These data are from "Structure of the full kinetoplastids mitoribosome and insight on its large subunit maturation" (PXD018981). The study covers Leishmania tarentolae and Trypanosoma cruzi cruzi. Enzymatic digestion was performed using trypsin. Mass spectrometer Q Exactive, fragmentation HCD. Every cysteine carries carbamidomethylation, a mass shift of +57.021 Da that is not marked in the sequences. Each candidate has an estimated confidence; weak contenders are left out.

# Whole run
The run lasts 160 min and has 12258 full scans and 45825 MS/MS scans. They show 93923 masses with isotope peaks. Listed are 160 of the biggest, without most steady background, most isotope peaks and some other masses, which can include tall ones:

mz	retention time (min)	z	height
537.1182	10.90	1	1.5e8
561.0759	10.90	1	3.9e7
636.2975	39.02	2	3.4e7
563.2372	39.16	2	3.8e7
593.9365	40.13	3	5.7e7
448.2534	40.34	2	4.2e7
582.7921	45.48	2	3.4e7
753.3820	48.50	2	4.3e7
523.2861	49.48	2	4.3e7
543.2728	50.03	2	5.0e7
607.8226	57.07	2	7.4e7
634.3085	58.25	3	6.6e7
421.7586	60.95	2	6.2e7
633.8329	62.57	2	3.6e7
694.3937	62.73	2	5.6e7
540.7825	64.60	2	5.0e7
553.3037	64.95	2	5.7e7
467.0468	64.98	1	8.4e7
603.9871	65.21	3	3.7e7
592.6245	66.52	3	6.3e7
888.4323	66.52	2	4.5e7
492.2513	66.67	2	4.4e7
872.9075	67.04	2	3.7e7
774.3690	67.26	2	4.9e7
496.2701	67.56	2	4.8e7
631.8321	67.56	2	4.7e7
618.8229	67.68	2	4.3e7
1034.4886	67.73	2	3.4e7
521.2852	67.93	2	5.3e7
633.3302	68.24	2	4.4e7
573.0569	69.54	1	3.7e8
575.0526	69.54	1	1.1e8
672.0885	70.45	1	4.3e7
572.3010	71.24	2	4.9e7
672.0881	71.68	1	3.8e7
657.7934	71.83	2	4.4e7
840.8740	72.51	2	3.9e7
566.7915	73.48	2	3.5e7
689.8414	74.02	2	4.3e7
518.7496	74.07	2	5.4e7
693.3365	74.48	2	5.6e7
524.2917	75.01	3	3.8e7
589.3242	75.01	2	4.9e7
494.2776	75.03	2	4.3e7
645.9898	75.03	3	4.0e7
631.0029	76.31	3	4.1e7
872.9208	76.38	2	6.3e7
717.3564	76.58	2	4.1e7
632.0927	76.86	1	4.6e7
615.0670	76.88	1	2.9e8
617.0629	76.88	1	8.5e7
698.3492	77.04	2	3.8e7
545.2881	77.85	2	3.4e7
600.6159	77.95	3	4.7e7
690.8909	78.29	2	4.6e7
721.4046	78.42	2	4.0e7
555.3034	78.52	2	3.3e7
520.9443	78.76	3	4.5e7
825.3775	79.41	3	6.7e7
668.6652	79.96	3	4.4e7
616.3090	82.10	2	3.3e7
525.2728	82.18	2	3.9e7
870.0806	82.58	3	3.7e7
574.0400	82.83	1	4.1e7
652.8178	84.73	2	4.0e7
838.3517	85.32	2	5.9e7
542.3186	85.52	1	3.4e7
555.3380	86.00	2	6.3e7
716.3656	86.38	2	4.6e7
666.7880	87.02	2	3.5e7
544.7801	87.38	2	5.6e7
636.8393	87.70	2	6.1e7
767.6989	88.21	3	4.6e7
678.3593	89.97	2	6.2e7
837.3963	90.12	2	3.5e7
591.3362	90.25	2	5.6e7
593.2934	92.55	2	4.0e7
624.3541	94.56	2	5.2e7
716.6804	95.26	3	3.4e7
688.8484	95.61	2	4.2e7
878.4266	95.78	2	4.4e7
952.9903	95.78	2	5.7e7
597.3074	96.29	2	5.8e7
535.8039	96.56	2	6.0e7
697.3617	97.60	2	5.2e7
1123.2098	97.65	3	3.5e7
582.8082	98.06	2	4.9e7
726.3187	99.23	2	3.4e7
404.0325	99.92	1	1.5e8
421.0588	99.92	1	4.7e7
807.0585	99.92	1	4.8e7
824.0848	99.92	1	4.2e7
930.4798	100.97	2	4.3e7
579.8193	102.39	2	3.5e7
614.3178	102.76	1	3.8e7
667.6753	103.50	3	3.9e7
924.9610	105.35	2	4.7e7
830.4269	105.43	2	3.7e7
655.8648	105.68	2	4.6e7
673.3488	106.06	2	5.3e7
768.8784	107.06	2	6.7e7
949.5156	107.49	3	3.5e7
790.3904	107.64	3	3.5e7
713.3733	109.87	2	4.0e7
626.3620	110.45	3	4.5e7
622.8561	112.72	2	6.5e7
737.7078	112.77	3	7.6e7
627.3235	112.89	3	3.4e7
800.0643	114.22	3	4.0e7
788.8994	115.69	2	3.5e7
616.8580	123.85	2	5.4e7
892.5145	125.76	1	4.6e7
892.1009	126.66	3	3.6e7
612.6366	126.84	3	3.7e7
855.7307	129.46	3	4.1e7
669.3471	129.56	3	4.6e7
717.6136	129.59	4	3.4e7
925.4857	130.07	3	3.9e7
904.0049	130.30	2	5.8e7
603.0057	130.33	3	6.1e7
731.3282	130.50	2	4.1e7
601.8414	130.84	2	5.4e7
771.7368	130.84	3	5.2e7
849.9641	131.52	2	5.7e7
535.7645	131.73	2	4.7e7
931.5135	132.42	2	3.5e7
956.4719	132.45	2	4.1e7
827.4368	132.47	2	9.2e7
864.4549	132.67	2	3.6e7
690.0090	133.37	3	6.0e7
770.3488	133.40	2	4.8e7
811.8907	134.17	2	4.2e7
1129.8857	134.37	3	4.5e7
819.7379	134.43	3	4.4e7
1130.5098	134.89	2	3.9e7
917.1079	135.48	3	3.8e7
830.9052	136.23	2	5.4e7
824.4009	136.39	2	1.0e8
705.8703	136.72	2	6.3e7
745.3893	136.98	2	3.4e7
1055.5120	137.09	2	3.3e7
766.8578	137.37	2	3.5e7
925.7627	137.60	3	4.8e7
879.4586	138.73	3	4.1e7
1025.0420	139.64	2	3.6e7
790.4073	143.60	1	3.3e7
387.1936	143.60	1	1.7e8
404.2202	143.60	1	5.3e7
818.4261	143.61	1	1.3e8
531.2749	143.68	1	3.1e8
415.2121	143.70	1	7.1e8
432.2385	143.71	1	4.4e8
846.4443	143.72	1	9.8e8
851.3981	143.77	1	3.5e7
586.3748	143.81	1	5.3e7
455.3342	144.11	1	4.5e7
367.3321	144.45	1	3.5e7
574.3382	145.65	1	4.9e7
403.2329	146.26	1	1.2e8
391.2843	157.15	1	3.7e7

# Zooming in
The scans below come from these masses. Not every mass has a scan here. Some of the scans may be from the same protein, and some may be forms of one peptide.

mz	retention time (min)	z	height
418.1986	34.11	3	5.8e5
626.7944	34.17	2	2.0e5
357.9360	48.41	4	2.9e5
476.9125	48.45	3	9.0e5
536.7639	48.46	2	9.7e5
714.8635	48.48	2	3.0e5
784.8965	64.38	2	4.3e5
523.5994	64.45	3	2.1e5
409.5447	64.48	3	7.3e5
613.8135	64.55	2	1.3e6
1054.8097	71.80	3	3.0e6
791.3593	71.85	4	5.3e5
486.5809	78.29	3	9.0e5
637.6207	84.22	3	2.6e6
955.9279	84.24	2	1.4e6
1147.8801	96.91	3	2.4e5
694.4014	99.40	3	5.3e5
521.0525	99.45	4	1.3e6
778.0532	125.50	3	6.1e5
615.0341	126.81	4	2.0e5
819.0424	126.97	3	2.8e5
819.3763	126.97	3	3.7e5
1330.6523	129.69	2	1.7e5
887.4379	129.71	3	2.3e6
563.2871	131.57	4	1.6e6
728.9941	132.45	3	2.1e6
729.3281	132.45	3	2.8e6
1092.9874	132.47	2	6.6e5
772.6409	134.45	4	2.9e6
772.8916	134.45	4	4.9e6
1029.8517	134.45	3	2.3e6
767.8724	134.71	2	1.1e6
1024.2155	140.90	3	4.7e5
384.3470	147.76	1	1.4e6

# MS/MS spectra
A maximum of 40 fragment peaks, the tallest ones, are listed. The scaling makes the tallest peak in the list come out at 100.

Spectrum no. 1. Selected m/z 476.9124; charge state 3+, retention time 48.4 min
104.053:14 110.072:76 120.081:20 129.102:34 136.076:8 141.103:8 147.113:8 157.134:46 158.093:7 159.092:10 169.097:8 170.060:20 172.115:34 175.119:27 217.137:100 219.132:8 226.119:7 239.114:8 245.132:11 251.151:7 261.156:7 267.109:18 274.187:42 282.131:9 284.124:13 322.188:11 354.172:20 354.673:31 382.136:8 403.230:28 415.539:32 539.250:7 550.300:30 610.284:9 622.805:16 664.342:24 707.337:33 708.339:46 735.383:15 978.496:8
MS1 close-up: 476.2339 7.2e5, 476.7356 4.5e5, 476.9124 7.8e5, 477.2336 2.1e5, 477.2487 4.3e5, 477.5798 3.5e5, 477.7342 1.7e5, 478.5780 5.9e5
Annotated peaks:
y1 +R: 175.119
y2 +V: 274.187
y3 +E: 403.230
y4 +F: 550.300
y5 +N: 664.342
y6 +A: 735.383
y8 +DK: 978.496
y10(2+) +HE: 622.805
y10(3+): 415.539
b3 +ALH: 322.188
b4(2+) +E: 226.119
y1-NH3: 158.093
a2: 157.134
HE-CO internal: 239.114
LH internal: 251.151
HE internal: 267.109
HED internal: 382.136
imm. H: 110.072
imm. F: 120.081
Rank 1: ALHEDKANFEVR
Estimated probability: 0.99
Next best: none close

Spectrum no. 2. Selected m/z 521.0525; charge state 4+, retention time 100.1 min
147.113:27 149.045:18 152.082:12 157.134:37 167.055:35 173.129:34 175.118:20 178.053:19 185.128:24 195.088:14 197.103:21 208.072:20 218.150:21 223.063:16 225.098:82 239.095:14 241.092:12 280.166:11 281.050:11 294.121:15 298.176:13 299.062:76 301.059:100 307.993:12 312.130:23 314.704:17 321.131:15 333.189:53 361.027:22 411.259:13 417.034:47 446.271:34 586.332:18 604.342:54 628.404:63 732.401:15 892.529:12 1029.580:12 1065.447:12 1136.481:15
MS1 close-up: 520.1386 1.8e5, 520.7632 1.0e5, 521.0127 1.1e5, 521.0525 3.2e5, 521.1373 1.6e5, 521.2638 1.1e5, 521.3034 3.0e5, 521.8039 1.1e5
Annotated peaks:
y1 +K: 147.113
y2 +A: 218.150
y6: 628.404
y6(2+): 314.704
b2 +SH: 225.098
b3 +S: 312.130
b7: 732.401
b3-H2O: 294.121
a2: 197.103
SLP-H2O internal: 280.166
SLP internal: 298.176
PSLI internal: 411.259
Rank 1: SHSLPPLRDSLLHPSLIAK
Estimated probability: 0.90
Next best: none close

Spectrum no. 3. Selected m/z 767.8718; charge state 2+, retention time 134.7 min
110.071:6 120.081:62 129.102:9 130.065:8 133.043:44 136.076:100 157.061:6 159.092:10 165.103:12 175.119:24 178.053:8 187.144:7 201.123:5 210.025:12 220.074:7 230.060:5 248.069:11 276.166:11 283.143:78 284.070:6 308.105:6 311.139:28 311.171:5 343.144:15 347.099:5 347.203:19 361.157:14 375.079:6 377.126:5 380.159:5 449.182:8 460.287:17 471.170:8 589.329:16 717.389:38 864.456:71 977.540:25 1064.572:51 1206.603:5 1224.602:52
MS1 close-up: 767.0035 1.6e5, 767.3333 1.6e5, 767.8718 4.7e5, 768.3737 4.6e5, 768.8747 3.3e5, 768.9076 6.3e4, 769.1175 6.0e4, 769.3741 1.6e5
Annotated peaks:
y1 +R: 175.119
y2 +T: 276.166
y3 +A: 347.203
y4 +L: 460.287
y5 +E: 589.329
y6 +Q: 717.389
y7 +F: 864.456
y8 +L: 977.540
y9 +S: 1064.572
y10 +C: 1224.602
b2 +YF: 311.139
b3 +C: 471.170
y10-H2O: 1206.603
a2: 283.143
SL internal: 201.123
CS-CO internal: 220.074
CS-H2O internal: 230.060
CS internal: 248.069
FC internal: 308.105
imm. F: 120.081
imm. C(cam): 133.043
imm. Y: 136.076
Rank 1: YFCSLFQELATR
Estimated probability: 0.99
Next best: none close

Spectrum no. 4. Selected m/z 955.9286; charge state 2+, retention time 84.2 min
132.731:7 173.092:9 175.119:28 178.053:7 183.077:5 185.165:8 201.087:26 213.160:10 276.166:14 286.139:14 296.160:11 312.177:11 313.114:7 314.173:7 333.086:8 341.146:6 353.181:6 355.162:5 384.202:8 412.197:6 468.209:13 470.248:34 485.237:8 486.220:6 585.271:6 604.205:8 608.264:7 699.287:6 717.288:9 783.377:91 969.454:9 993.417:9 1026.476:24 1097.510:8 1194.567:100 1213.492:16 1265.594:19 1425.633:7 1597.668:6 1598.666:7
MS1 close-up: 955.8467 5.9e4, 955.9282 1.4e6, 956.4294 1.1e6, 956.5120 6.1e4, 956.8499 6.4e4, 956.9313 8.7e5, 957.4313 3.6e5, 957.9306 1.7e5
Annotated peaks:
y1 +R: 175.119
y2 +H: 312.177
y4 +SA: 470.248
y5 +D: 585.271
y7 +PT: 783.377
y8 +W: 969.454
y9 +G: 1026.476
y10 +A: 1097.510
y11 +P: 1194.567
y12 +A: 1265.594
y13 +C: 1425.633
y15 +GD: 1597.668
b2 +EA: 201.087
b3 +L: 314.173
b5 +GD: 486.220
b7 +CA: 717.288
b2-H2O: 183.077
b3-H2O: 296.160
b4-H2O: 353.181
b5-H2O: 468.209
a2: 173.092
LGD internal: 286.139
GDC internal: 333.086
PAGW internal: 412.197
y15+i: 1598.666
Rank 1: EALGDCAPAGWPTDSAHR
Estimated probability: 0.99
Next best: none close

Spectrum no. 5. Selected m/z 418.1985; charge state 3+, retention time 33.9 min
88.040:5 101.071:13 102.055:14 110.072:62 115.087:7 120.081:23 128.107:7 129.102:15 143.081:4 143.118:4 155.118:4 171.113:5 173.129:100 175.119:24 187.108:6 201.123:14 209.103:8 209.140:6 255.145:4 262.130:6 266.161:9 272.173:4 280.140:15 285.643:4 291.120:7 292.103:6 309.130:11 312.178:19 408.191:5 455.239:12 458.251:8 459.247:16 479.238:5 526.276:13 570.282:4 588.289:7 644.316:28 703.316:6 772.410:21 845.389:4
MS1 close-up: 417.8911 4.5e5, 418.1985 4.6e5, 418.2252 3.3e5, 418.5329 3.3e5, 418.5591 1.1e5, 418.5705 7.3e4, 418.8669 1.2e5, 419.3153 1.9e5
Annotated peaks:
y1 +R: 175.119
y2 +H: 312.178
y3 +F: 459.247
y4 +E: 588.289
y5 +D: 703.316
y7 +AA: 845.389
b3 +GNH: 309.130
b5 +VA: 479.238
y4-H2O: 570.282
y4-H2O(2+): 285.643
b3-H2O: 291.120
b3-NH3: 292.103
imm. D: 88.040
imm. E: 102.055
imm. H: 110.072
imm. F: 120.081
Rank 1: GNHVAADEFHR
Estimated probability: 0.99
Next best: none close

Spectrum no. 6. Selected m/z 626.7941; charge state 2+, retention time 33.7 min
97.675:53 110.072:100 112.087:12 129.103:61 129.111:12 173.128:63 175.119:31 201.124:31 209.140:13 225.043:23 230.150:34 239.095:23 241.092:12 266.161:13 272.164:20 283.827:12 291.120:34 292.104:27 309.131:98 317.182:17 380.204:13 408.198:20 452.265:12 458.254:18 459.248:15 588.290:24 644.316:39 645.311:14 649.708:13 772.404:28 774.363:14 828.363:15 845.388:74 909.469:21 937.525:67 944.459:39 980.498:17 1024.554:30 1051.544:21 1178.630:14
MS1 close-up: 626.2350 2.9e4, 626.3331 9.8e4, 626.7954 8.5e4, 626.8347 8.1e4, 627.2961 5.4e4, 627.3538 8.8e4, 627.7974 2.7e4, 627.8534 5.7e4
Same neutral mass as scan 5, in a different charge state and at about the same time. The peaks in common include scan 5's b3, y1, y3, y4 and y7.
Annotated peaks:
y1 +R: 175.119
y3 +FH: 459.248
y4 +E: 588.290
y6 +AD: 774.363
y7 +A: 845.388
y8 +V: 944.459
b3 +GNH: 309.131
b4 +V: 408.198
y7-NH3: 828.363
b3-H2O: 291.120
b3-NH3: 292.104
a4: 380.204
imm. H: 110.072
imm. R-NH3: 112.087
Rank 1: GNHVAADEFHR
Estimated probability: 0.99
Next best: none close
Another precursor seems to contribute: TVAAHKGEWPR/2 at m/z 626.33, with b2 201.124, y3 458.254, y5 644.316, y7 909.469, b9 980.498, y9 1051.544

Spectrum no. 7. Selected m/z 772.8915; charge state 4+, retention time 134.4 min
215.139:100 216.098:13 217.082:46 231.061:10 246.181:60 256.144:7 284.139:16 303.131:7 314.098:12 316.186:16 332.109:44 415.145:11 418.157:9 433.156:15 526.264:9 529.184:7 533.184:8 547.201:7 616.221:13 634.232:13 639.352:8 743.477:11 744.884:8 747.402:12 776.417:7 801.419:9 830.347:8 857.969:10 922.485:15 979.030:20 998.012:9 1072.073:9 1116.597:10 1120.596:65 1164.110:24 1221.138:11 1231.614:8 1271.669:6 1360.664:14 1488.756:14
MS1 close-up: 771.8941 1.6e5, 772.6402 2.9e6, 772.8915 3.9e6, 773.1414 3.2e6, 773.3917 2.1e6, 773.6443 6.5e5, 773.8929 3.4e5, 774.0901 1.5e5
Annotated peaks:
y2 +VK: 246.181
y6: 743.477
y9 +EED: 1116.597
y10 +D: 1231.614
y11 +E: 1360.664
y12 +K: 1488.756
y12(2+): 744.884
y13(2+) +L: 801.419
y14(2+) +L: 857.969
y15(2+) +E: 922.485
y16(2+) +L: 979.030
y17(2+) +W: 1072.073
y18(2+) +P: 1120.596
y18(3+): 747.402
y19(2+) +S: 1164.110
y19(3+): 776.417
y20(2+) +N: 1221.138
y21(2+) +T: 1271.669
b2 +TL: 215.139
b3 +T: 316.186
b8-H2O: 830.347
TN internal: 216.098
TD internal: 217.082
DD internal: 231.061
PW-CO internal: 256.144
PW internal: 284.139
TNS internal: 303.131
TDD-H2O internal: 314.098
TDD internal: 332.109
DTNS internal: 418.157
TDDT internal: 433.156
PWLE internal: 526.264
PWLEL internal: 639.352
Rank 1: TLTDDTNSPWLELLKEDEEDRVLEVK picked at isotope +1
Estimated probability: 0.99
Next best: none close

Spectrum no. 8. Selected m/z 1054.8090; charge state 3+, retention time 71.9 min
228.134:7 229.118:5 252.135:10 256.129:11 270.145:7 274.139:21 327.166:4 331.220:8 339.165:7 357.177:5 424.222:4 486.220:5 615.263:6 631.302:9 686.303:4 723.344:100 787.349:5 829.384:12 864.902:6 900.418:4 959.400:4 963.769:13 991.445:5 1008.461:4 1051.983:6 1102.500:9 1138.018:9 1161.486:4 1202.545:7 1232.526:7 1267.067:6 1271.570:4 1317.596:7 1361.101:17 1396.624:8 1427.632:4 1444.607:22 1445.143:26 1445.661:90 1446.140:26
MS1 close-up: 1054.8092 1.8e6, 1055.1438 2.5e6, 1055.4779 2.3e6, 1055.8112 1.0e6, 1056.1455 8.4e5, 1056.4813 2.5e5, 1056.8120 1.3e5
Annotated peaks:
y2 +RR: 331.220
y11(2+): 631.302
y13(2+) +PS: 723.344
y15(2+) +PD: 829.384
y16(2+) +A: 864.902
y17(2+) +A: 900.418
y19(2+) +SE: 1008.461
y20(2+) +S: 1051.983
y21(2+) +T: 1102.500
y22(2+) +A: 1138.018
y23(2+) +E: 1202.545
y24(2+) +E: 1267.067
y25(2+) +T: 1317.596
y26(2+) +S: 1361.101
y27(2+) +A: 1396.624
y28(2+) +P: 1445.143
y28(3+): 963.769
b3 +TAT: 274.139
b3-H2O: 256.129
b5-H2O: 424.222
ATP-H2O internal: 252.135
ATP internal: 270.145
PSPG internal: 339.165
TPAS internal: 357.177
PASTE internal: 486.220
PASTEE internal: 615.263
Rank 1: TATPASTEEATSSEAAPDPSPGMSTAEQERR
Estimated probability: 0.99
Next best: none close

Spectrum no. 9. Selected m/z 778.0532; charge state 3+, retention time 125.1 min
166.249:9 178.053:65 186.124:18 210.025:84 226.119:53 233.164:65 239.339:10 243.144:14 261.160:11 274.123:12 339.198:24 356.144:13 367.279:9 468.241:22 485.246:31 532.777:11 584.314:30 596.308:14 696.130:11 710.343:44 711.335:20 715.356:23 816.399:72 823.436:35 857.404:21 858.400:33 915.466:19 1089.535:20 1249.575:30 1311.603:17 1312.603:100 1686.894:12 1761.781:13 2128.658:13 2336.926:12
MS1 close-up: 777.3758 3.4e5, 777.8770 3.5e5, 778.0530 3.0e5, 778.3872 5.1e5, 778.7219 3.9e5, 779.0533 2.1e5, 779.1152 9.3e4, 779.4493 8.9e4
Annotated peaks:
y4: 485.246
y5 +V: 584.314
y6 +M: 715.356
y7 +T: 816.399
y8 +V: 915.466
y10 +SS: 1089.535
y11 +C: 1249.575
b2 +LF: 261.160
y15-H2O(2+): 858.400
a2: 233.164
PQLEQN internal: 710.343
Rank 1: LFPQLEQNICSSVTMVNHSK
Estimated probability: 0.90
Next best: none close

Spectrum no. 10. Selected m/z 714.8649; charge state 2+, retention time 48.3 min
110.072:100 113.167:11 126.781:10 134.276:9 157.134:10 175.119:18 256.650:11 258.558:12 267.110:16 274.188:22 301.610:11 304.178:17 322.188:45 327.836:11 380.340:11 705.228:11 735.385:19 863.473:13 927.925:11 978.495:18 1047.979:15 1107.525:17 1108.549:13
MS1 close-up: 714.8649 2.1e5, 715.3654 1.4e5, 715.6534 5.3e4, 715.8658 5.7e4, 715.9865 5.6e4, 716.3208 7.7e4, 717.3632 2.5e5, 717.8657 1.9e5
The same neutral mass as scan 1, in a different charge state and at about the same time. Shared peaks include scan 1's b3, y1, y2, y6 and y8.
Annotated peaks:
y1 +R: 175.119
y2 +V: 274.188
y6: 735.385
y7 +K: 863.473
y8 +D: 978.495
b3 +ALH: 322.188
b3-H2O: 304.178
a2: 157.134
HE internal: 267.110
imm. H: 110.072
Rank 1: ALHEDKANFEVR
Estimated probability: 0.99
Next best: none close

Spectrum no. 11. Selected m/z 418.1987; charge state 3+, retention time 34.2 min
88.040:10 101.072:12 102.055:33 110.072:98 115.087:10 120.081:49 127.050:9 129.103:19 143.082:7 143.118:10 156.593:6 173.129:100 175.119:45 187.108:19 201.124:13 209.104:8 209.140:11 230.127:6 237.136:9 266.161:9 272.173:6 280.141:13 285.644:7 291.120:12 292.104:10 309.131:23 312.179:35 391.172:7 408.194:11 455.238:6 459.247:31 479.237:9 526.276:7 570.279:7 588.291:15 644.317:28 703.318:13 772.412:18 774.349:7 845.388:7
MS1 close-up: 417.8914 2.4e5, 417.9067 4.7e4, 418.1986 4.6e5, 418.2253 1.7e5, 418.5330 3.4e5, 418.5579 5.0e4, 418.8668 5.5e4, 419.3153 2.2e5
The same precursor as scan 5 and at about the same time. Shared peaks include that scan's b3, b5, y1, y2, y3, y4, y5 and y7.
Annotated peaks:
y1 +R: 175.119
y2 +H: 312.179
y2(2+): 156.593
y3 +F: 459.247
y3(2+): 230.127
y4 +E: 588.291
y5 +D: 703.318
y6 +A: 774.349
y7 +A: 845.388
b3 +GNH: 309.131
b5 +VA: 479.237
y4-H2O: 570.279
y4-H2O(2+): 285.644
b3-H2O: 291.120
b3-NH3: 292.104
b4-NH3: 391.172
AA-CO internal: 115.087
AA internal: 143.082
HV-CO internal: 209.140
HV internal: 237.136
imm. D: 88.040
imm. E: 102.055
imm. H: 110.072
imm. F: 120.081
Rank 1: GNHVAADEFHR
Estimated probability: 0.99
Next best: none close

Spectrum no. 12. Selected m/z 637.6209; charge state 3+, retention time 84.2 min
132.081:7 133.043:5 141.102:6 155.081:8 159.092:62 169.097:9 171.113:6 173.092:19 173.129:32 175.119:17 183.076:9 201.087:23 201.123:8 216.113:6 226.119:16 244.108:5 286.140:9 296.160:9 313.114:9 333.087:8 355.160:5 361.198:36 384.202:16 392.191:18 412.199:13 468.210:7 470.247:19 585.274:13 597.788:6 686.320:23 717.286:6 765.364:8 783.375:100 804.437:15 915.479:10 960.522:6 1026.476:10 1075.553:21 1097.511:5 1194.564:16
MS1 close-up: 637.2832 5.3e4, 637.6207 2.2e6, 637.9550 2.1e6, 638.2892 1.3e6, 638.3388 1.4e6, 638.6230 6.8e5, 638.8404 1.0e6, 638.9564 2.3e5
Same neutral mass as scan 4, at another charge and at about the same time. Shared peaks include scan 4's b7, y1, y4, y5, y7, y9, y10 and y11.
Annotated peaks:
y1 +R: 175.119
y4 +SAH: 470.247
y5 +D: 585.274
y6 +T: 686.320
y7 +P: 783.375
y7(2+): 392.191
y9 +GW: 1026.476
y10 +A: 1097.511
y11 +P: 1194.564
y11(2+): 597.788
b2 +EA: 201.087
b7: 717.286
y7-H2O: 765.364
b2-H2O: 183.076
b3-H2O: 296.160
b5-H2O: 468.210
a2: 173.092
AP-CO internal: 141.102
AP internal: 169.097
LG internal: 171.113
GW-CO internal: 216.113
PAG internal: 226.119
GW internal: 244.108
LGD internal: 286.140
GDC internal: 333.087
PAGW internal: 412.199
imm. C(cam): 133.043
imm. W: 159.092
Rank 1: EALGDCAPAGWPTDSAHR
Estimated probability: 0.99
Next best: none close

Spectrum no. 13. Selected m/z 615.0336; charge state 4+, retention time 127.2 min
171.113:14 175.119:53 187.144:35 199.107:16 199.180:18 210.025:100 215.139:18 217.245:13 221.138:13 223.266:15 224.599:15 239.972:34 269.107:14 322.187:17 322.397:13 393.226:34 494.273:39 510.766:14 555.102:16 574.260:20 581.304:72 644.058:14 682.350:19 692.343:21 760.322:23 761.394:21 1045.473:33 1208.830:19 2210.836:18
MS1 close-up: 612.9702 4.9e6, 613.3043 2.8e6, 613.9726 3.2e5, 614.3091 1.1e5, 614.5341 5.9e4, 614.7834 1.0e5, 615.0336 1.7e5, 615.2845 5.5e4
Annotated peaks:
y1 +R: 175.119
y2 +F: 322.187
y3 +A: 393.226
y4 +T: 494.273
y5 +S: 581.304
y6 +T: 682.350
b5: 574.260
b7 +GE: 760.322
b9 +VW: 1045.473
y7-H2O: 761.394
PT-CO internal: 171.113
PT internal: 199.107
HM internal: 269.107
Rank 1: NRTSDGEVWHMFTDPTSTAFR picked at isotope +2
Estimated probability: 0.90
Next best: none close

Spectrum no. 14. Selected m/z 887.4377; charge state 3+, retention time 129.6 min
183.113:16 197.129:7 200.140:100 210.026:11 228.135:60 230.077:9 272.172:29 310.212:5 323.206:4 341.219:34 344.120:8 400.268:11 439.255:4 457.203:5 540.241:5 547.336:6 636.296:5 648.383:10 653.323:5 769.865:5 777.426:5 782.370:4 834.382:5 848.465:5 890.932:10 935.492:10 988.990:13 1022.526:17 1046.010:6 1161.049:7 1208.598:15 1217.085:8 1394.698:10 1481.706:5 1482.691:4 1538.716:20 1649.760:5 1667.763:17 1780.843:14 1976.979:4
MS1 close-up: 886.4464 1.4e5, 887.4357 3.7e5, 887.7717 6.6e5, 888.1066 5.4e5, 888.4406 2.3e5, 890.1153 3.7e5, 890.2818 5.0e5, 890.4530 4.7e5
Annotated peaks:
y2 +PR: 272.172
y3 +K: 400.268
y4 +F: 547.336
y5 +T: 648.383
y6 +E: 777.426
y7 +A: 848.465
y8 +S: 935.492
y9 +S: 1022.526
y10 +W: 1208.598
y13 +SGE: 1481.706
y14 +G: 1538.716
y14(2+): 769.865
y15 +E: 1667.763
y15(2+): 834.382
y16 +L: 1780.843
y16(2+): 890.932
y18 +PV: 1976.979
y18(2+): 988.990
y19(2+) +N: 1046.010
y22(2+) +IND: 1217.085
b2 +NL: 228.135
b3 +I: 341.219
y15-H2O: 1649.760
b3-H2O: 323.206
a2: 200.140
PV internal: 197.129
ND internal: 230.077
PVL internal: 310.212
NDN internal: 344.120
PVLE internal: 439.255
INDN internal: 457.203
Rank 1: NLINDNPVLEGSGEWSSAETFKPR
Estimated probability: 0.99
Next best: none close

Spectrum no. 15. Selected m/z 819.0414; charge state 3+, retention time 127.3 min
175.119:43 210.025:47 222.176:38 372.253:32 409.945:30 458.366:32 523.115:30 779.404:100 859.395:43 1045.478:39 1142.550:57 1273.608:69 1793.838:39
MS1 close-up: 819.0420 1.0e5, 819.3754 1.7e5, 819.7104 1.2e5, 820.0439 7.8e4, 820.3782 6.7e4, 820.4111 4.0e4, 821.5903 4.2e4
Annotated peaks:
y1 +R: 175.119
y7: 779.404
y10 +FTD: 1142.550
y11 +M: 1273.608
b8: 859.395
b9 +W: 1045.478
Rank 1: NRTSDGEVWHMFTDPTSTAFR
Estimated probability: 0.90
Next best: none close

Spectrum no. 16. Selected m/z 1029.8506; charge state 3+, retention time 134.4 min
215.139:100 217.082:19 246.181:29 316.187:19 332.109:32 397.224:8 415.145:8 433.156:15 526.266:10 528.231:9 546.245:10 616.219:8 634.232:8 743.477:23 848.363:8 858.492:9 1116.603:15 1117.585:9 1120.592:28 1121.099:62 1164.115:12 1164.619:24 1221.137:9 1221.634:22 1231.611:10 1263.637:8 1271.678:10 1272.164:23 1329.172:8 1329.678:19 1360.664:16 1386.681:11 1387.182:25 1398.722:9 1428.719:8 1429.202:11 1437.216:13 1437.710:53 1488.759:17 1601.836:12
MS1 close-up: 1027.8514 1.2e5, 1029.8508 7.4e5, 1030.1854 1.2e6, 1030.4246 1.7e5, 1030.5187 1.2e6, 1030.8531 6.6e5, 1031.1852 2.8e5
Annotated peaks:
y2 +VK: 246.181
y6: 743.477
y7 +D: 858.492
y9 +EE: 1116.603
y10 +D: 1231.611
y11 +E: 1360.664
y12 +K: 1488.759
y13 +L: 1601.836
y18(2+): 1120.592
y19(2+) +S: 1164.115
y20(2+) +N: 1221.137
y22(2+) +DT: 1329.172
y23(2+) +D: 1386.681
y24(2+) +T: 1437.216
b2 +TL: 215.139
b3 +T: 316.187
b5 +DD: 546.245
b8 +TNS: 848.363
b5-H2O: 528.231
TD internal: 217.082
TDD internal: 332.109
PWL internal: 397.224
TDDT internal: 433.156
PWLE internal: 526.266
y18(2+)+i: 1121.099
y19(2+)+i: 1164.619
y20(2+)+i: 1221.634
y22(2+)+i: 1329.678
y23(2+)+i: 1387.182
Rank 1: TLTDDTNSPWLELLKEDEEDRVLEVK
Estimated probability: 0.99
Next best: none close

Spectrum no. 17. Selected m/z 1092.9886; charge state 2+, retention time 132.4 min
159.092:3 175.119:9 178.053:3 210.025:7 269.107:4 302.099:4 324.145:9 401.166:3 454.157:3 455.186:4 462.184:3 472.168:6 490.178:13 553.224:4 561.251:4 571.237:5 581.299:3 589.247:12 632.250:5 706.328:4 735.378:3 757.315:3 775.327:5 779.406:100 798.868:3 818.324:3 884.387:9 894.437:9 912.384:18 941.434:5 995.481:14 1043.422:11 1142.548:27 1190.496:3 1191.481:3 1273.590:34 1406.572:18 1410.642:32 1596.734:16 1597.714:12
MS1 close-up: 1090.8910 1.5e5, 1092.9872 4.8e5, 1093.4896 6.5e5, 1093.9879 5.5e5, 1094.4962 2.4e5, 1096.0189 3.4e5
Against scan 15, this peptide measures about 270.14 Da lighter. Shared peaks include that scan's y1, y7, y10 and y11. Moved by the same mass: scan 15's b8 to 589.247 (b6 here), b9 to 775.327 (b7 here).
Annotated peaks:
y1 +R: 175.119
y5: 581.299
y7 +PT: 779.406
y8 +D: 894.437
y9 +T: 995.481
y10 +F: 1142.548
y11 +M: 1273.590
y12 +H: 1410.642
y13 +W: 1596.734
y13(2+): 798.868
y16(2+) +GEV: 941.434
b5: 490.178
b6 +V: 589.247
b7 +W: 775.327
b8 +H: 912.384
b9 +M: 1043.422
b10 +F: 1190.496
b12 +TD: 1406.572
b5-H2O: 472.168
b6-H2O: 571.237
b7-H2O: 757.315
a5: 462.184
a6: 561.251
a8: 884.387
HM internal: 269.107
DGE internal: 302.099
WH internal: 324.145
DGEV internal: 401.166
WHM internal: 455.186
imm. W: 159.092
Rank 1: TSDGEVWHMFTDPTSTAFR
Estimated probability: 0.99
Next best: none close

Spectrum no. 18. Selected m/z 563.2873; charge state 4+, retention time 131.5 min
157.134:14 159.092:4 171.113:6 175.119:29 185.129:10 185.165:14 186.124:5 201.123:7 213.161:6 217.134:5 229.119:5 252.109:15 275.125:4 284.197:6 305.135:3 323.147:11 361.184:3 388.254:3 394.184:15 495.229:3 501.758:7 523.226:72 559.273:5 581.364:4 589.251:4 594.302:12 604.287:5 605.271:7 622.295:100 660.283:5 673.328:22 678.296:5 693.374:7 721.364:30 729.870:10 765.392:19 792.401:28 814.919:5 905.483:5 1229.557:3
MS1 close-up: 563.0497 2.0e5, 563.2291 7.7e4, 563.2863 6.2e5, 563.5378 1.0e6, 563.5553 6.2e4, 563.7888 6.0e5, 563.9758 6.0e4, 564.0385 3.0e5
Annotated peaks:
y1 +R: 175.119
y4 +HIR: 581.364
y7(2+) +YEE: 501.758
y8(2+) +D: 559.273
y10(2+) +VE: 673.328
y11(2+) +L: 729.870
y12(2+) +A: 765.392
y13(2+) +V: 814.919
b2 +HN: 252.109
b3 +A: 323.147
b4 +A: 394.184
b5 +E: 523.226
b6 +V: 622.295
b7 +V: 721.364
b7(2+): 361.184
b8 +A: 792.401
b9 +L: 905.483
y5-NH3: 693.374
y9-NH3: 1229.557
b3-H2O: 305.135
b6-H2O: 604.287
b6-NH3: 605.271
a5: 495.229
a6: 594.302
AL-CO internal: 157.134
VA internal: 171.113
AL internal: 185.129
LV-CO internal: 185.165
EV-CO internal: 201.123
LV internal: 213.161
EV internal: 229.119
VAL internal: 284.197
Rank 1: HNAAEVVALVEDYEEHIRR
Estimated probability: 0.99
Next best: none close

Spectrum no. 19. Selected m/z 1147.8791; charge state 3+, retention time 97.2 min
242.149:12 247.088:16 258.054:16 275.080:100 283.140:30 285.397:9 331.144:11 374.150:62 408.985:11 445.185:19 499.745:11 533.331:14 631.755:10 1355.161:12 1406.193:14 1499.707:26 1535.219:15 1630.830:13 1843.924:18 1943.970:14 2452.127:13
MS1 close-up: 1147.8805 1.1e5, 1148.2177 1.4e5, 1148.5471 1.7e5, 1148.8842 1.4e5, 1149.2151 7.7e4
Annotated peaks:
y14: 1630.830
y17 +TPD: 1943.970
b2 +NC: 275.080
b3 +V: 374.150
b4 +A: 445.185
b2-NH3: 258.054
a2: 247.088
CVA internal: 331.144
Rank 1: NCVASTTATTSSFAVTPDHFQSSSPVEKSELR
Estimated probability: 0.60
Next best: other 0.40

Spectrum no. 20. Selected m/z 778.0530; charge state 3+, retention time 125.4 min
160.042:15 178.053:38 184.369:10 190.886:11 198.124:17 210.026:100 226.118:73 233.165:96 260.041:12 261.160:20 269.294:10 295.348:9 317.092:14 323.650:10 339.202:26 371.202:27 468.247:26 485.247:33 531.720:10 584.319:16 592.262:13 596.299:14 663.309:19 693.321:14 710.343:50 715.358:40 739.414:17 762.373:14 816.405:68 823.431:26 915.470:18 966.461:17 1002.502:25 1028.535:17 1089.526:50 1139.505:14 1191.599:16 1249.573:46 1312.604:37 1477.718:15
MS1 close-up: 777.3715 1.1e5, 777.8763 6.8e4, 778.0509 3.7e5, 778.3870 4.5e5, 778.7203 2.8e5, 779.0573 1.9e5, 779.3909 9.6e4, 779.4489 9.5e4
The same precursor as scan 9 and at about the same time. Shared peaks include scan 9's b2, y4, y5, y6, y7, y8, y10 and y11.
Annotated peaks:
y3 +HSK: 371.202
y4 +N: 485.247
y5 +V: 584.319
y6 +M: 715.358
y7 +T: 816.405
y8 +V: 915.470
y9 +S: 1002.502
y10 +S: 1089.526
y11 +C: 1249.573
b2 +LF: 261.160
a2: 233.165
PQL internal: 339.202
PQLE internal: 468.247
PQLEQN internal: 710.343
Rank 1: LFPQLEQNICSSVTMVNHSK
Estimated probability: 0.99
Next best: none close
Another precursor seems to contribute: TVLIHSTFELPQGFVASESNR/3 at m/z 778.07, with y6 663.309, y7 762.373, y9 966.461, b9 1028.535

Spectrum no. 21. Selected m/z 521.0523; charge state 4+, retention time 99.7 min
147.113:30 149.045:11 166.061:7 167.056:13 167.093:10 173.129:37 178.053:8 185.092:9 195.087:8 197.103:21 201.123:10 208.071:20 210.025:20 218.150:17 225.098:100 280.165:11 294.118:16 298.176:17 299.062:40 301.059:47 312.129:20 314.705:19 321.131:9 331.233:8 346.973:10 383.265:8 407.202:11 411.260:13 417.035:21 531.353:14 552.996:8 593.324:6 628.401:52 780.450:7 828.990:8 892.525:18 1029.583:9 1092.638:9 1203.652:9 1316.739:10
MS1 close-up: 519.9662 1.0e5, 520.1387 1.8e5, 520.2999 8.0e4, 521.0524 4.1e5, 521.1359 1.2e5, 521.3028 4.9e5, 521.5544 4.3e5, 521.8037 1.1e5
The same precursor as scan 2 and at about the same time. Shared peaks include that scan's b2, b3, y1, y2, y6 and y6(2+).
Annotated peaks:
y1 +K: 147.113
y2 +A: 218.150
y3 +I: 331.233
y5 +SL: 531.353
y6 +P: 628.401
y6(2+): 314.705
y15(2+): 828.990
y15(3+): 552.996
b2 +SH: 225.098
b3 +S: 312.129
b11: 1203.652
b12 +L: 1316.739
y2-NH3: 201.123
b3-H2O: 294.118
b4-H2O: 407.202
b11-H2O(2+): 593.324
a2: 197.103
PS internal: 185.092
SLP-H2O internal: 280.165
SLP internal: 298.176
PSLI internal: 411.260
Rank 1: SHSLPPLRDSLLHPSLIAK
Estimated probability: 0.99
Next best: none close

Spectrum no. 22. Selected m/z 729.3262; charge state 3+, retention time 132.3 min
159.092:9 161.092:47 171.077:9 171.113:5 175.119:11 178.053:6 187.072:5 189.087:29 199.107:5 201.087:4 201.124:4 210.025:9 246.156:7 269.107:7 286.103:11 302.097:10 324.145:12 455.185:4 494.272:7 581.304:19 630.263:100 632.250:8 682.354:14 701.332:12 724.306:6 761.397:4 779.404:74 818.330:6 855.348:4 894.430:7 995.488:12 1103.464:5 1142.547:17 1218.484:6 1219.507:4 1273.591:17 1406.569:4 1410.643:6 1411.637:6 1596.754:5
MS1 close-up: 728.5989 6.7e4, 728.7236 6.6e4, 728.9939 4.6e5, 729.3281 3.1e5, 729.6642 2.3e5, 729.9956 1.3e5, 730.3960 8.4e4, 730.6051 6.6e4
Annotated peaks:
y1 +R: 175.119
y4 +TAF: 494.272
y5 +S: 581.304
y6 +T: 682.354
y7 +P: 779.404
y8 +D: 894.430
y9 +T: 995.488
y10 +F: 1142.547
y11 +M: 1273.591
y12 +H: 1410.643
b2 +TS: 189.087
b12: 1406.569
y7-H2O: 761.397
b2-H2O: 171.077
b3-H2O: 286.103
a2: 161.092
PT-CO internal: 171.113
GE internal: 187.072
PT internal: 199.107
HM internal: 269.107
DGE internal: 302.097
WH internal: 324.145
WHM internal: 455.185
imm. W: 159.092
y12+i: 1411.637
Rank 1: TSDGEVWHMFTDPTSTAFR picked at isotope +1
Estimated probability: 0.99
Next best: none close

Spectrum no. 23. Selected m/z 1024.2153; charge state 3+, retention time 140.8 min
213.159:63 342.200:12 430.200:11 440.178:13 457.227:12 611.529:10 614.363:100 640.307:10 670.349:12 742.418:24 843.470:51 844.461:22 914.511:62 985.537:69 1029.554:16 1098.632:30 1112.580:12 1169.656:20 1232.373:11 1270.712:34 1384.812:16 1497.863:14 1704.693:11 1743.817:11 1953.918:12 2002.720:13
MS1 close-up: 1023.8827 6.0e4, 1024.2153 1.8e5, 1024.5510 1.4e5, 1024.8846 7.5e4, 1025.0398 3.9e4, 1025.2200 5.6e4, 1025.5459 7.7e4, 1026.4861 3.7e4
Annotated peaks:
y6: 614.363
y7 +Q: 742.418
y8 +T: 843.470
y9 +A: 914.511
y10 +A: 985.537
y11 +L: 1098.632
y12 +A: 1169.656
y13 +T: 1270.712
b2 +LV: 213.159
b3 +E: 342.200
b4 +D: 457.227
b7 +GGV: 670.349
PELYH internal: 640.307
Rank 1: LVEDGGVTPELYHYLITALAATQPSAALR picked at isotope +1
Estimated probability: 0.90
Next best: none close

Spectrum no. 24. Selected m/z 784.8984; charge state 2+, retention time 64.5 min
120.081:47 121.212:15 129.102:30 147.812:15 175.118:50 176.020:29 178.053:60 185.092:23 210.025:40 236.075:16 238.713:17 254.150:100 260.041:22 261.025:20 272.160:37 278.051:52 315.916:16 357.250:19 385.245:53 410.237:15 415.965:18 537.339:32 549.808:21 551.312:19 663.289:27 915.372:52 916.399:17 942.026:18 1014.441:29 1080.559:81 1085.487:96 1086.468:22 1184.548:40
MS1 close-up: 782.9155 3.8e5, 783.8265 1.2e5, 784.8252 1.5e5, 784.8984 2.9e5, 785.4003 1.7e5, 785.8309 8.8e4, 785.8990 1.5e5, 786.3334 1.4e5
Annotated peaks:
y1 +R: 175.118
y5: 663.289
y7 +HD: 915.372
y8 +V: 1014.441
y9 +A: 1085.487
y10 +V: 1184.548
b3 +ATV: 272.160
b4 +L: 385.245
b3-H2O: 254.150
b6-H2O: 537.339
a4: 357.250
Rank 1: ATVLVAVHDCAQER
Estimated probability: 0.99
Next best: none close

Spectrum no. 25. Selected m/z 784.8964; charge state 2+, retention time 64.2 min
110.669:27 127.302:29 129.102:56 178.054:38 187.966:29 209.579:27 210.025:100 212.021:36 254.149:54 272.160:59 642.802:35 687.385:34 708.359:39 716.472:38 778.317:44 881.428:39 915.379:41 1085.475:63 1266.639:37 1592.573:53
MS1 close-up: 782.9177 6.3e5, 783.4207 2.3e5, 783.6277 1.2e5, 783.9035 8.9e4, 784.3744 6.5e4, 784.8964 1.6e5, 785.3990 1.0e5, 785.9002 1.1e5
Same precursor as scan 24 and at about the same time. Recurring here: that scan's b3, y7 and y9.
Annotated peaks:
y6: 778.317
y7 +H: 915.379
y9 +AV: 1085.475
b3 +ATV: 272.160
b3-H2O: 254.149
Rank 1: ATVLVAVHDCAQER
Estimated probability: 0.90
Next best: none close

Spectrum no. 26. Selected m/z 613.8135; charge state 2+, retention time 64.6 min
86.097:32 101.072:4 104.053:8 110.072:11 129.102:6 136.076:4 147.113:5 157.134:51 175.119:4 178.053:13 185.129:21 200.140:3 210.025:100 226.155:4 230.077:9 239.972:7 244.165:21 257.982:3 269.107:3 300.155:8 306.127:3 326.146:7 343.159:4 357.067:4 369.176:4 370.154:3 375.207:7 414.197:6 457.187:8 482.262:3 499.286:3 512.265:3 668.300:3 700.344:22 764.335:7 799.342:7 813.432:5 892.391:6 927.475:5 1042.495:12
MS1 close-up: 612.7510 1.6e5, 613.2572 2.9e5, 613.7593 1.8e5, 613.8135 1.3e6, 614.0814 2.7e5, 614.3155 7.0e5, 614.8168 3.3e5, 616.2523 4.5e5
Annotated peaks:
y1 +K: 147.113
y2 +P: 244.165
y3 +M: 375.207
y4 +H: 512.265
y6 +ST: 700.344
y7 +I: 813.432
y8 +N: 927.475
y9 +D: 1042.495
b2 +AL: 185.129
b3 +D: 300.155
b4 +N: 414.197
y1-H2O: 129.102
y2-H2O: 226.155
a2: 157.134
DN internal: 230.077
HM internal: 269.107
STH internal: 326.146
LDN internal: 343.159
THM internal: 370.154
STHM internal: 457.187
imm. L/I: 86.097
imm. M: 104.053
imm. H: 110.072
Rank 1: ALDNISTHMPK
Estimated probability: 0.99
Next best: none close

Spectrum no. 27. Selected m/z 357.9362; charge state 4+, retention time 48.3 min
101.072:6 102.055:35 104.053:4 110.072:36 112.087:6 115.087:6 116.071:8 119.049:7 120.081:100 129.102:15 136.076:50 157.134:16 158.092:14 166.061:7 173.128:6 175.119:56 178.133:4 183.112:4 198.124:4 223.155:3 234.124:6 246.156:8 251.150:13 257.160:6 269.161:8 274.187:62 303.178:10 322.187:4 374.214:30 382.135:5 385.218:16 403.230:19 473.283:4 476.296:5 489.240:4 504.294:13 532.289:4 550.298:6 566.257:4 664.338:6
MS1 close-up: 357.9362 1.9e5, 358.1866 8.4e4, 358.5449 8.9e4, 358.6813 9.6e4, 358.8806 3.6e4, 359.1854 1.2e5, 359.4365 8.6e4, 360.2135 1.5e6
Same neutral mass as scan 1, at another charge and at about the same time. Recurring here: scan 1's b3, y1, y2, y3, y4 and y5.
Annotated peaks:
y1 +R: 175.119
y2 +V: 274.187
y3 +E: 403.230
y4 +F: 550.298
y5 +N: 664.338
b3 +ALH: 322.187
b5 +ED: 566.257
y1-NH3: 158.092
y2-NH3: 257.160
y3-H2O: 385.218
y4-H2O: 532.289
a2: 157.134
LH-CO internal: 223.155
LH internal: 251.150
HED internal: 382.135
imm. E: 102.055
imm. H: 110.072
imm. R-NH3: 112.087
imm. F: 120.081
Rank 1: ALHEDKANFEVR
Estimated probability: 0.99
Next best: none close

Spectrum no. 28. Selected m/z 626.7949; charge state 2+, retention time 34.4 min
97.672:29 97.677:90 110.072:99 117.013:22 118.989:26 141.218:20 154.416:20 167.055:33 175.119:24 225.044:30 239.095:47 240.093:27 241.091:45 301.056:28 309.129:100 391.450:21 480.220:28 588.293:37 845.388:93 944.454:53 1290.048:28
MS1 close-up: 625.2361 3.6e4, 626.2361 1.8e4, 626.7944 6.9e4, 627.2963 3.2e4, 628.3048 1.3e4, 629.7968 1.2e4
The same neutral mass as scan 11, at another charge and at about the same time. Recurring here: scan 11's b3, y1, y4 and y7.
Annotated peaks:
y1 +R: 175.119
y4 +EFH: 588.293
y7 +AAD: 845.388
y8 +V: 944.454
b3 +GNH: 309.129
imm. H: 110.072
Rank 1: GNHVAADEFHR
Estimated probability: 0.90
Next best: none close

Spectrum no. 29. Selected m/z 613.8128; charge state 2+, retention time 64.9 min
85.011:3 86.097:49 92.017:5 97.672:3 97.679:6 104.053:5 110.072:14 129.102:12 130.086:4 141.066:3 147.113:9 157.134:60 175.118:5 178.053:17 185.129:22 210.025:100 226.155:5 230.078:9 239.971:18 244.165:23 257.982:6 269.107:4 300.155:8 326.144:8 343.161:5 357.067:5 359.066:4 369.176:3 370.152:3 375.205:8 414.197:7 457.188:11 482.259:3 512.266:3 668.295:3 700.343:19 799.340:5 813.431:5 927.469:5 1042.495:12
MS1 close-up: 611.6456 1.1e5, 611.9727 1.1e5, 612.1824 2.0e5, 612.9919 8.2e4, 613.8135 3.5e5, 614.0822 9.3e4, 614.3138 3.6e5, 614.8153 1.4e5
Same precursor as scan 26 and at about the same time. Recurring here: scan 26's y1, y2, y3, y4, y6, y7, y8 and y9.
Annotated peaks:
y1 +K: 147.113
y2 +P: 244.165
y3 +M: 375.205
y4 +H: 512.266
y6 +ST: 700.343
y7 +I: 813.431
y8 +N: 927.469
y9 +D: 1042.495
b2 +AL: 185.129
b3 +D: 300.155
b4 +N: 414.197
y1-H2O: 129.102
y1-NH3: 130.086
y2-H2O: 226.155
a2: 157.134
DN internal: 230.078
HM internal: 269.107
STH internal: 326.144
LDN internal: 343.161
THM internal: 370.152
STHM internal: 457.188
imm. L/I: 86.097
imm. M: 104.053
imm. H: 110.072
Rank 1: ALDNISTHMPK
Estimated probability: 0.99
Next best: none close

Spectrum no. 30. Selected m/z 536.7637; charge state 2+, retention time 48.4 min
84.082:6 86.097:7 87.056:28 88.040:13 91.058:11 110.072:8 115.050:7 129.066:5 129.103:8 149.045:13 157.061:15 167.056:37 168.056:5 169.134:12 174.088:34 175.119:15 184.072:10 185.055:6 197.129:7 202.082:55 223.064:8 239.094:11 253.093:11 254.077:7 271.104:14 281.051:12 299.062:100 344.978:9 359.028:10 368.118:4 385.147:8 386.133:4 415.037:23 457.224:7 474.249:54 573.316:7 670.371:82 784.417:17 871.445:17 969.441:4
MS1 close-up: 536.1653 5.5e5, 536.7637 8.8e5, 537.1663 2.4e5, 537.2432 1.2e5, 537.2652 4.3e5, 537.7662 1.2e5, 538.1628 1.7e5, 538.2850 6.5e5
Annotated peaks:
y1 +R: 175.119
y4 +PAM: 474.249
y5 +V: 573.316
y6 +P: 670.371
y7 +N: 784.417
y8 +S: 871.445
b2 +NS: 202.082
y4-NH3: 457.224
b2-H2O: 184.072
b2-NH3: 185.055
b3-H2O: 271.104
b4-H2O: 385.147
b4-NH3: 386.133
a1: 87.056
a2: 174.088
PV-CO internal: 169.134
PV internal: 197.129
Rank 1: NSSNPVPAMR
Estimated probability: 0.99
Next best: none close

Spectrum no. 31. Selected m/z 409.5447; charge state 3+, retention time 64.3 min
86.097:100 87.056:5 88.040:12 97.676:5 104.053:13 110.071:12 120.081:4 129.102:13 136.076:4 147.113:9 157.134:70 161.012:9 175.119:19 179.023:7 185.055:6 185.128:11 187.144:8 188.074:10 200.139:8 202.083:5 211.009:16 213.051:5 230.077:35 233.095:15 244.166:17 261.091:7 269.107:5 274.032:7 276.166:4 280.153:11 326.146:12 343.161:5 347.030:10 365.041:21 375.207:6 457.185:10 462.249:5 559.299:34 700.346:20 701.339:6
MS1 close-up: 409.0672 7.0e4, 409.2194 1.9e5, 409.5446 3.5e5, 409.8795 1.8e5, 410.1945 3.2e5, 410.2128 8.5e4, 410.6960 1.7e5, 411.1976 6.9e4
The same neutral mass as scan 26, in a different charge state and at about the same time. The peaks in common include that scan's b2, y1, y2, y3 and y6.
Annotated peaks:
y1 +K: 147.113
y2 +P: 244.166
y3 +M: 375.207
y6 +STH: 700.346
b2 +AL: 185.128
y1-H2O: 129.102
a2: 157.134
DN-CO internal: 202.083
DN internal: 230.077
HM internal: 269.107
STH internal: 326.146
LDN internal: 343.161
STHM internal: 457.185
imm. L/I: 86.097
imm. N: 87.056
imm. D: 88.040
imm. M: 104.053
imm. H: 110.071
Rank 1: ALDNISTHMPK
Estimated probability: 0.99
Next best: none close

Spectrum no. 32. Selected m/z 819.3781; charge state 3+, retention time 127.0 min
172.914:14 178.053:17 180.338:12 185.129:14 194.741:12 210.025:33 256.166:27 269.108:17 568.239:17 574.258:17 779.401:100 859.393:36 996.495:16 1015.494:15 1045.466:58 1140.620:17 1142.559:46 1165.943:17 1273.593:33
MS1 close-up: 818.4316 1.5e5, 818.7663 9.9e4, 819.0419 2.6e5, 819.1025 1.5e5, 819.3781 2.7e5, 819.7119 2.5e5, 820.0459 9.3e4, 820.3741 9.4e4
Annotated peaks:
y7: 779.401
y10 +FTD: 1142.559
y11 +M: 1273.593
b5: 574.258
b8 +GEV: 859.393
b9 +W: 1045.466
HM internal: 269.108
Rank 1: NRTSDGEVWHMFTDPTSTAFR picked at isotope +1
Estimated probability: 0.90
Next best: none close

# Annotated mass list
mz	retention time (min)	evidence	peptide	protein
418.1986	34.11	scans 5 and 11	GNHVAADEFHR	Uncharacterized protein (A0A640KRZ0)
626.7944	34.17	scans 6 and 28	GNHVAADEFHR	Uncharacterized protein (A0A640KRZ0)
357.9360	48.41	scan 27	ALHEDKANFEVR	Uncharacterized protein (A0A640KRZ0)
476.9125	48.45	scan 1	ALHEDKANFEVR	Uncharacterized protein (A0A640KRZ0)
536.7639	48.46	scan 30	NSSNPVPAMR	Uncharacterized protein (A0A640KRZ0)
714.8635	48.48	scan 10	ALHEDKANFEVR	Uncharacterized protein (A0A640KRZ0)
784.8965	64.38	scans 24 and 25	ATVLVAVHDCAQER	Uncharacterized protein (A0A640KRZ0)
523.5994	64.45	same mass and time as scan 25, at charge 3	ATVLVAVHDCAQER	Uncharacterized protein (A0A640KRZ0)
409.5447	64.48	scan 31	ALDNISTHMPK	Uncharacterized protein (A0A640KRZ0)
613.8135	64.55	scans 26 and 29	ALDNISTHMPK	Uncharacterized protein (A0A640KRZ0)
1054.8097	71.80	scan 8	TATPASTEEATSSEAAPDPSPGMSTAEQERR	Uncharacterized protein (A0A640KRZ0)
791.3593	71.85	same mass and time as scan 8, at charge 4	TATPASTEEATSSEAAPDPSPGMSTAEQERR	Uncharacterized protein (A0A640KRZ0)
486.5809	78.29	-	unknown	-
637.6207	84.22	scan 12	EALGDCAPAGWPTDSAHR	Uncharacterized protein (A0A640KRZ0)
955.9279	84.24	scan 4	EALGDCAPAGWPTDSAHR	Uncharacterized protein (A0A640KRZ0)
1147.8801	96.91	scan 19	NCVASTTATTSSFAVTPDHFQSSSPVEKSELR (uncertain)	Uncharacterized protein (A0A640KRZ0), if the peptide is right
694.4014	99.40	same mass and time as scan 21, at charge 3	SHSLPPLRDSLLHPSLIAK	Uncharacterized protein (A0A640KRZ0)
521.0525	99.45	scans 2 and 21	SHSLPPLRDSLLHPSLIAK	Uncharacterized protein (A0A640KRZ0)
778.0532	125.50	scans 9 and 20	LFPQLEQNICSSVTMVNHSK	Uncharacterized protein (A0A640KRZ0)
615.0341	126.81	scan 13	NRTSDGEVWHMFTDPTSTAFR picked at isotope +2	Uncharacterized protein (A0A640KRZ0)
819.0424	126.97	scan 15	NRTSDGEVWHMFTDPTSTAFR	Uncharacterized protein (A0A640KRZ0)
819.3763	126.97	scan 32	NRTSDGEVWHMFTDPTSTAFR picked at isotope +1	Uncharacterized protein (A0A640KRZ0)
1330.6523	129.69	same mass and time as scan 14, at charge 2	NLINDNPVLEGSGEWSSAETFKPR	Uncharacterized protein (A0A640KRZ0)
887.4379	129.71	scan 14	NLINDNPVLEGSGEWSSAETFKPR	Uncharacterized protein (A0A640KRZ0)
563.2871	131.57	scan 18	HNAAEVVALVEDYEEHIRR	Uncharacterized protein (A0A640KRZ0)
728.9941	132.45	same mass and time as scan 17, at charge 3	TSDGEVWHMFTDPTSTAFR	Uncharacterized protein (A0A640KRZ0)
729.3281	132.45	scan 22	TSDGEVWHMFTDPTSTAFR picked at isotope +1	Uncharacterized protein (A0A640KRZ0)
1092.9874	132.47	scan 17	TSDGEVWHMFTDPTSTAFR	Uncharacterized protein (A0A640KRZ0)
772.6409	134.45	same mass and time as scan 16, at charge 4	TLTDDTNSPWLELLKEDEEDRVLEVK	Uncharacterized protein (A0A640KRZ0)
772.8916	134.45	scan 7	TLTDDTNSPWLELLKEDEEDRVLEVK picked at isotope +1	Uncharacterized protein (A0A640KRZ0)
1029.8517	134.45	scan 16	TLTDDTNSPWLELLKEDEEDRVLEVK	Uncharacterized protein (A0A640KRZ0)
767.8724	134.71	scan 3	YFCSLFQELATR	Uncharacterized protein (A0A640KRZ0)
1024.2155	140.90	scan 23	LVEDGGVTPELYHYLITALAATQPSAALR picked at isotope +1	Uncharacterized protein (A0A640KRZ0)
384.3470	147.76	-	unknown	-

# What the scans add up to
- Scans 1, 2, 3, 4, 5, 6, 7, 8, 9, 10, 11, 12, 13, 14, 15, 16, 17, 18, 20, 21, 22, 23, 24, 25, 26, 27, 28, 29, 30, 31 and 32: 16 peptides of Uncharacterized protein (LtaPh_3431100, A0A640KRZ0). These scans cover residues 218-229, 249-297, 300-318, 326-344, 349-379, 382-410, 428-441, 550-560, 782-805, 814-825 and 867-923 of its 1072 residues. Scan 19 may belong here too.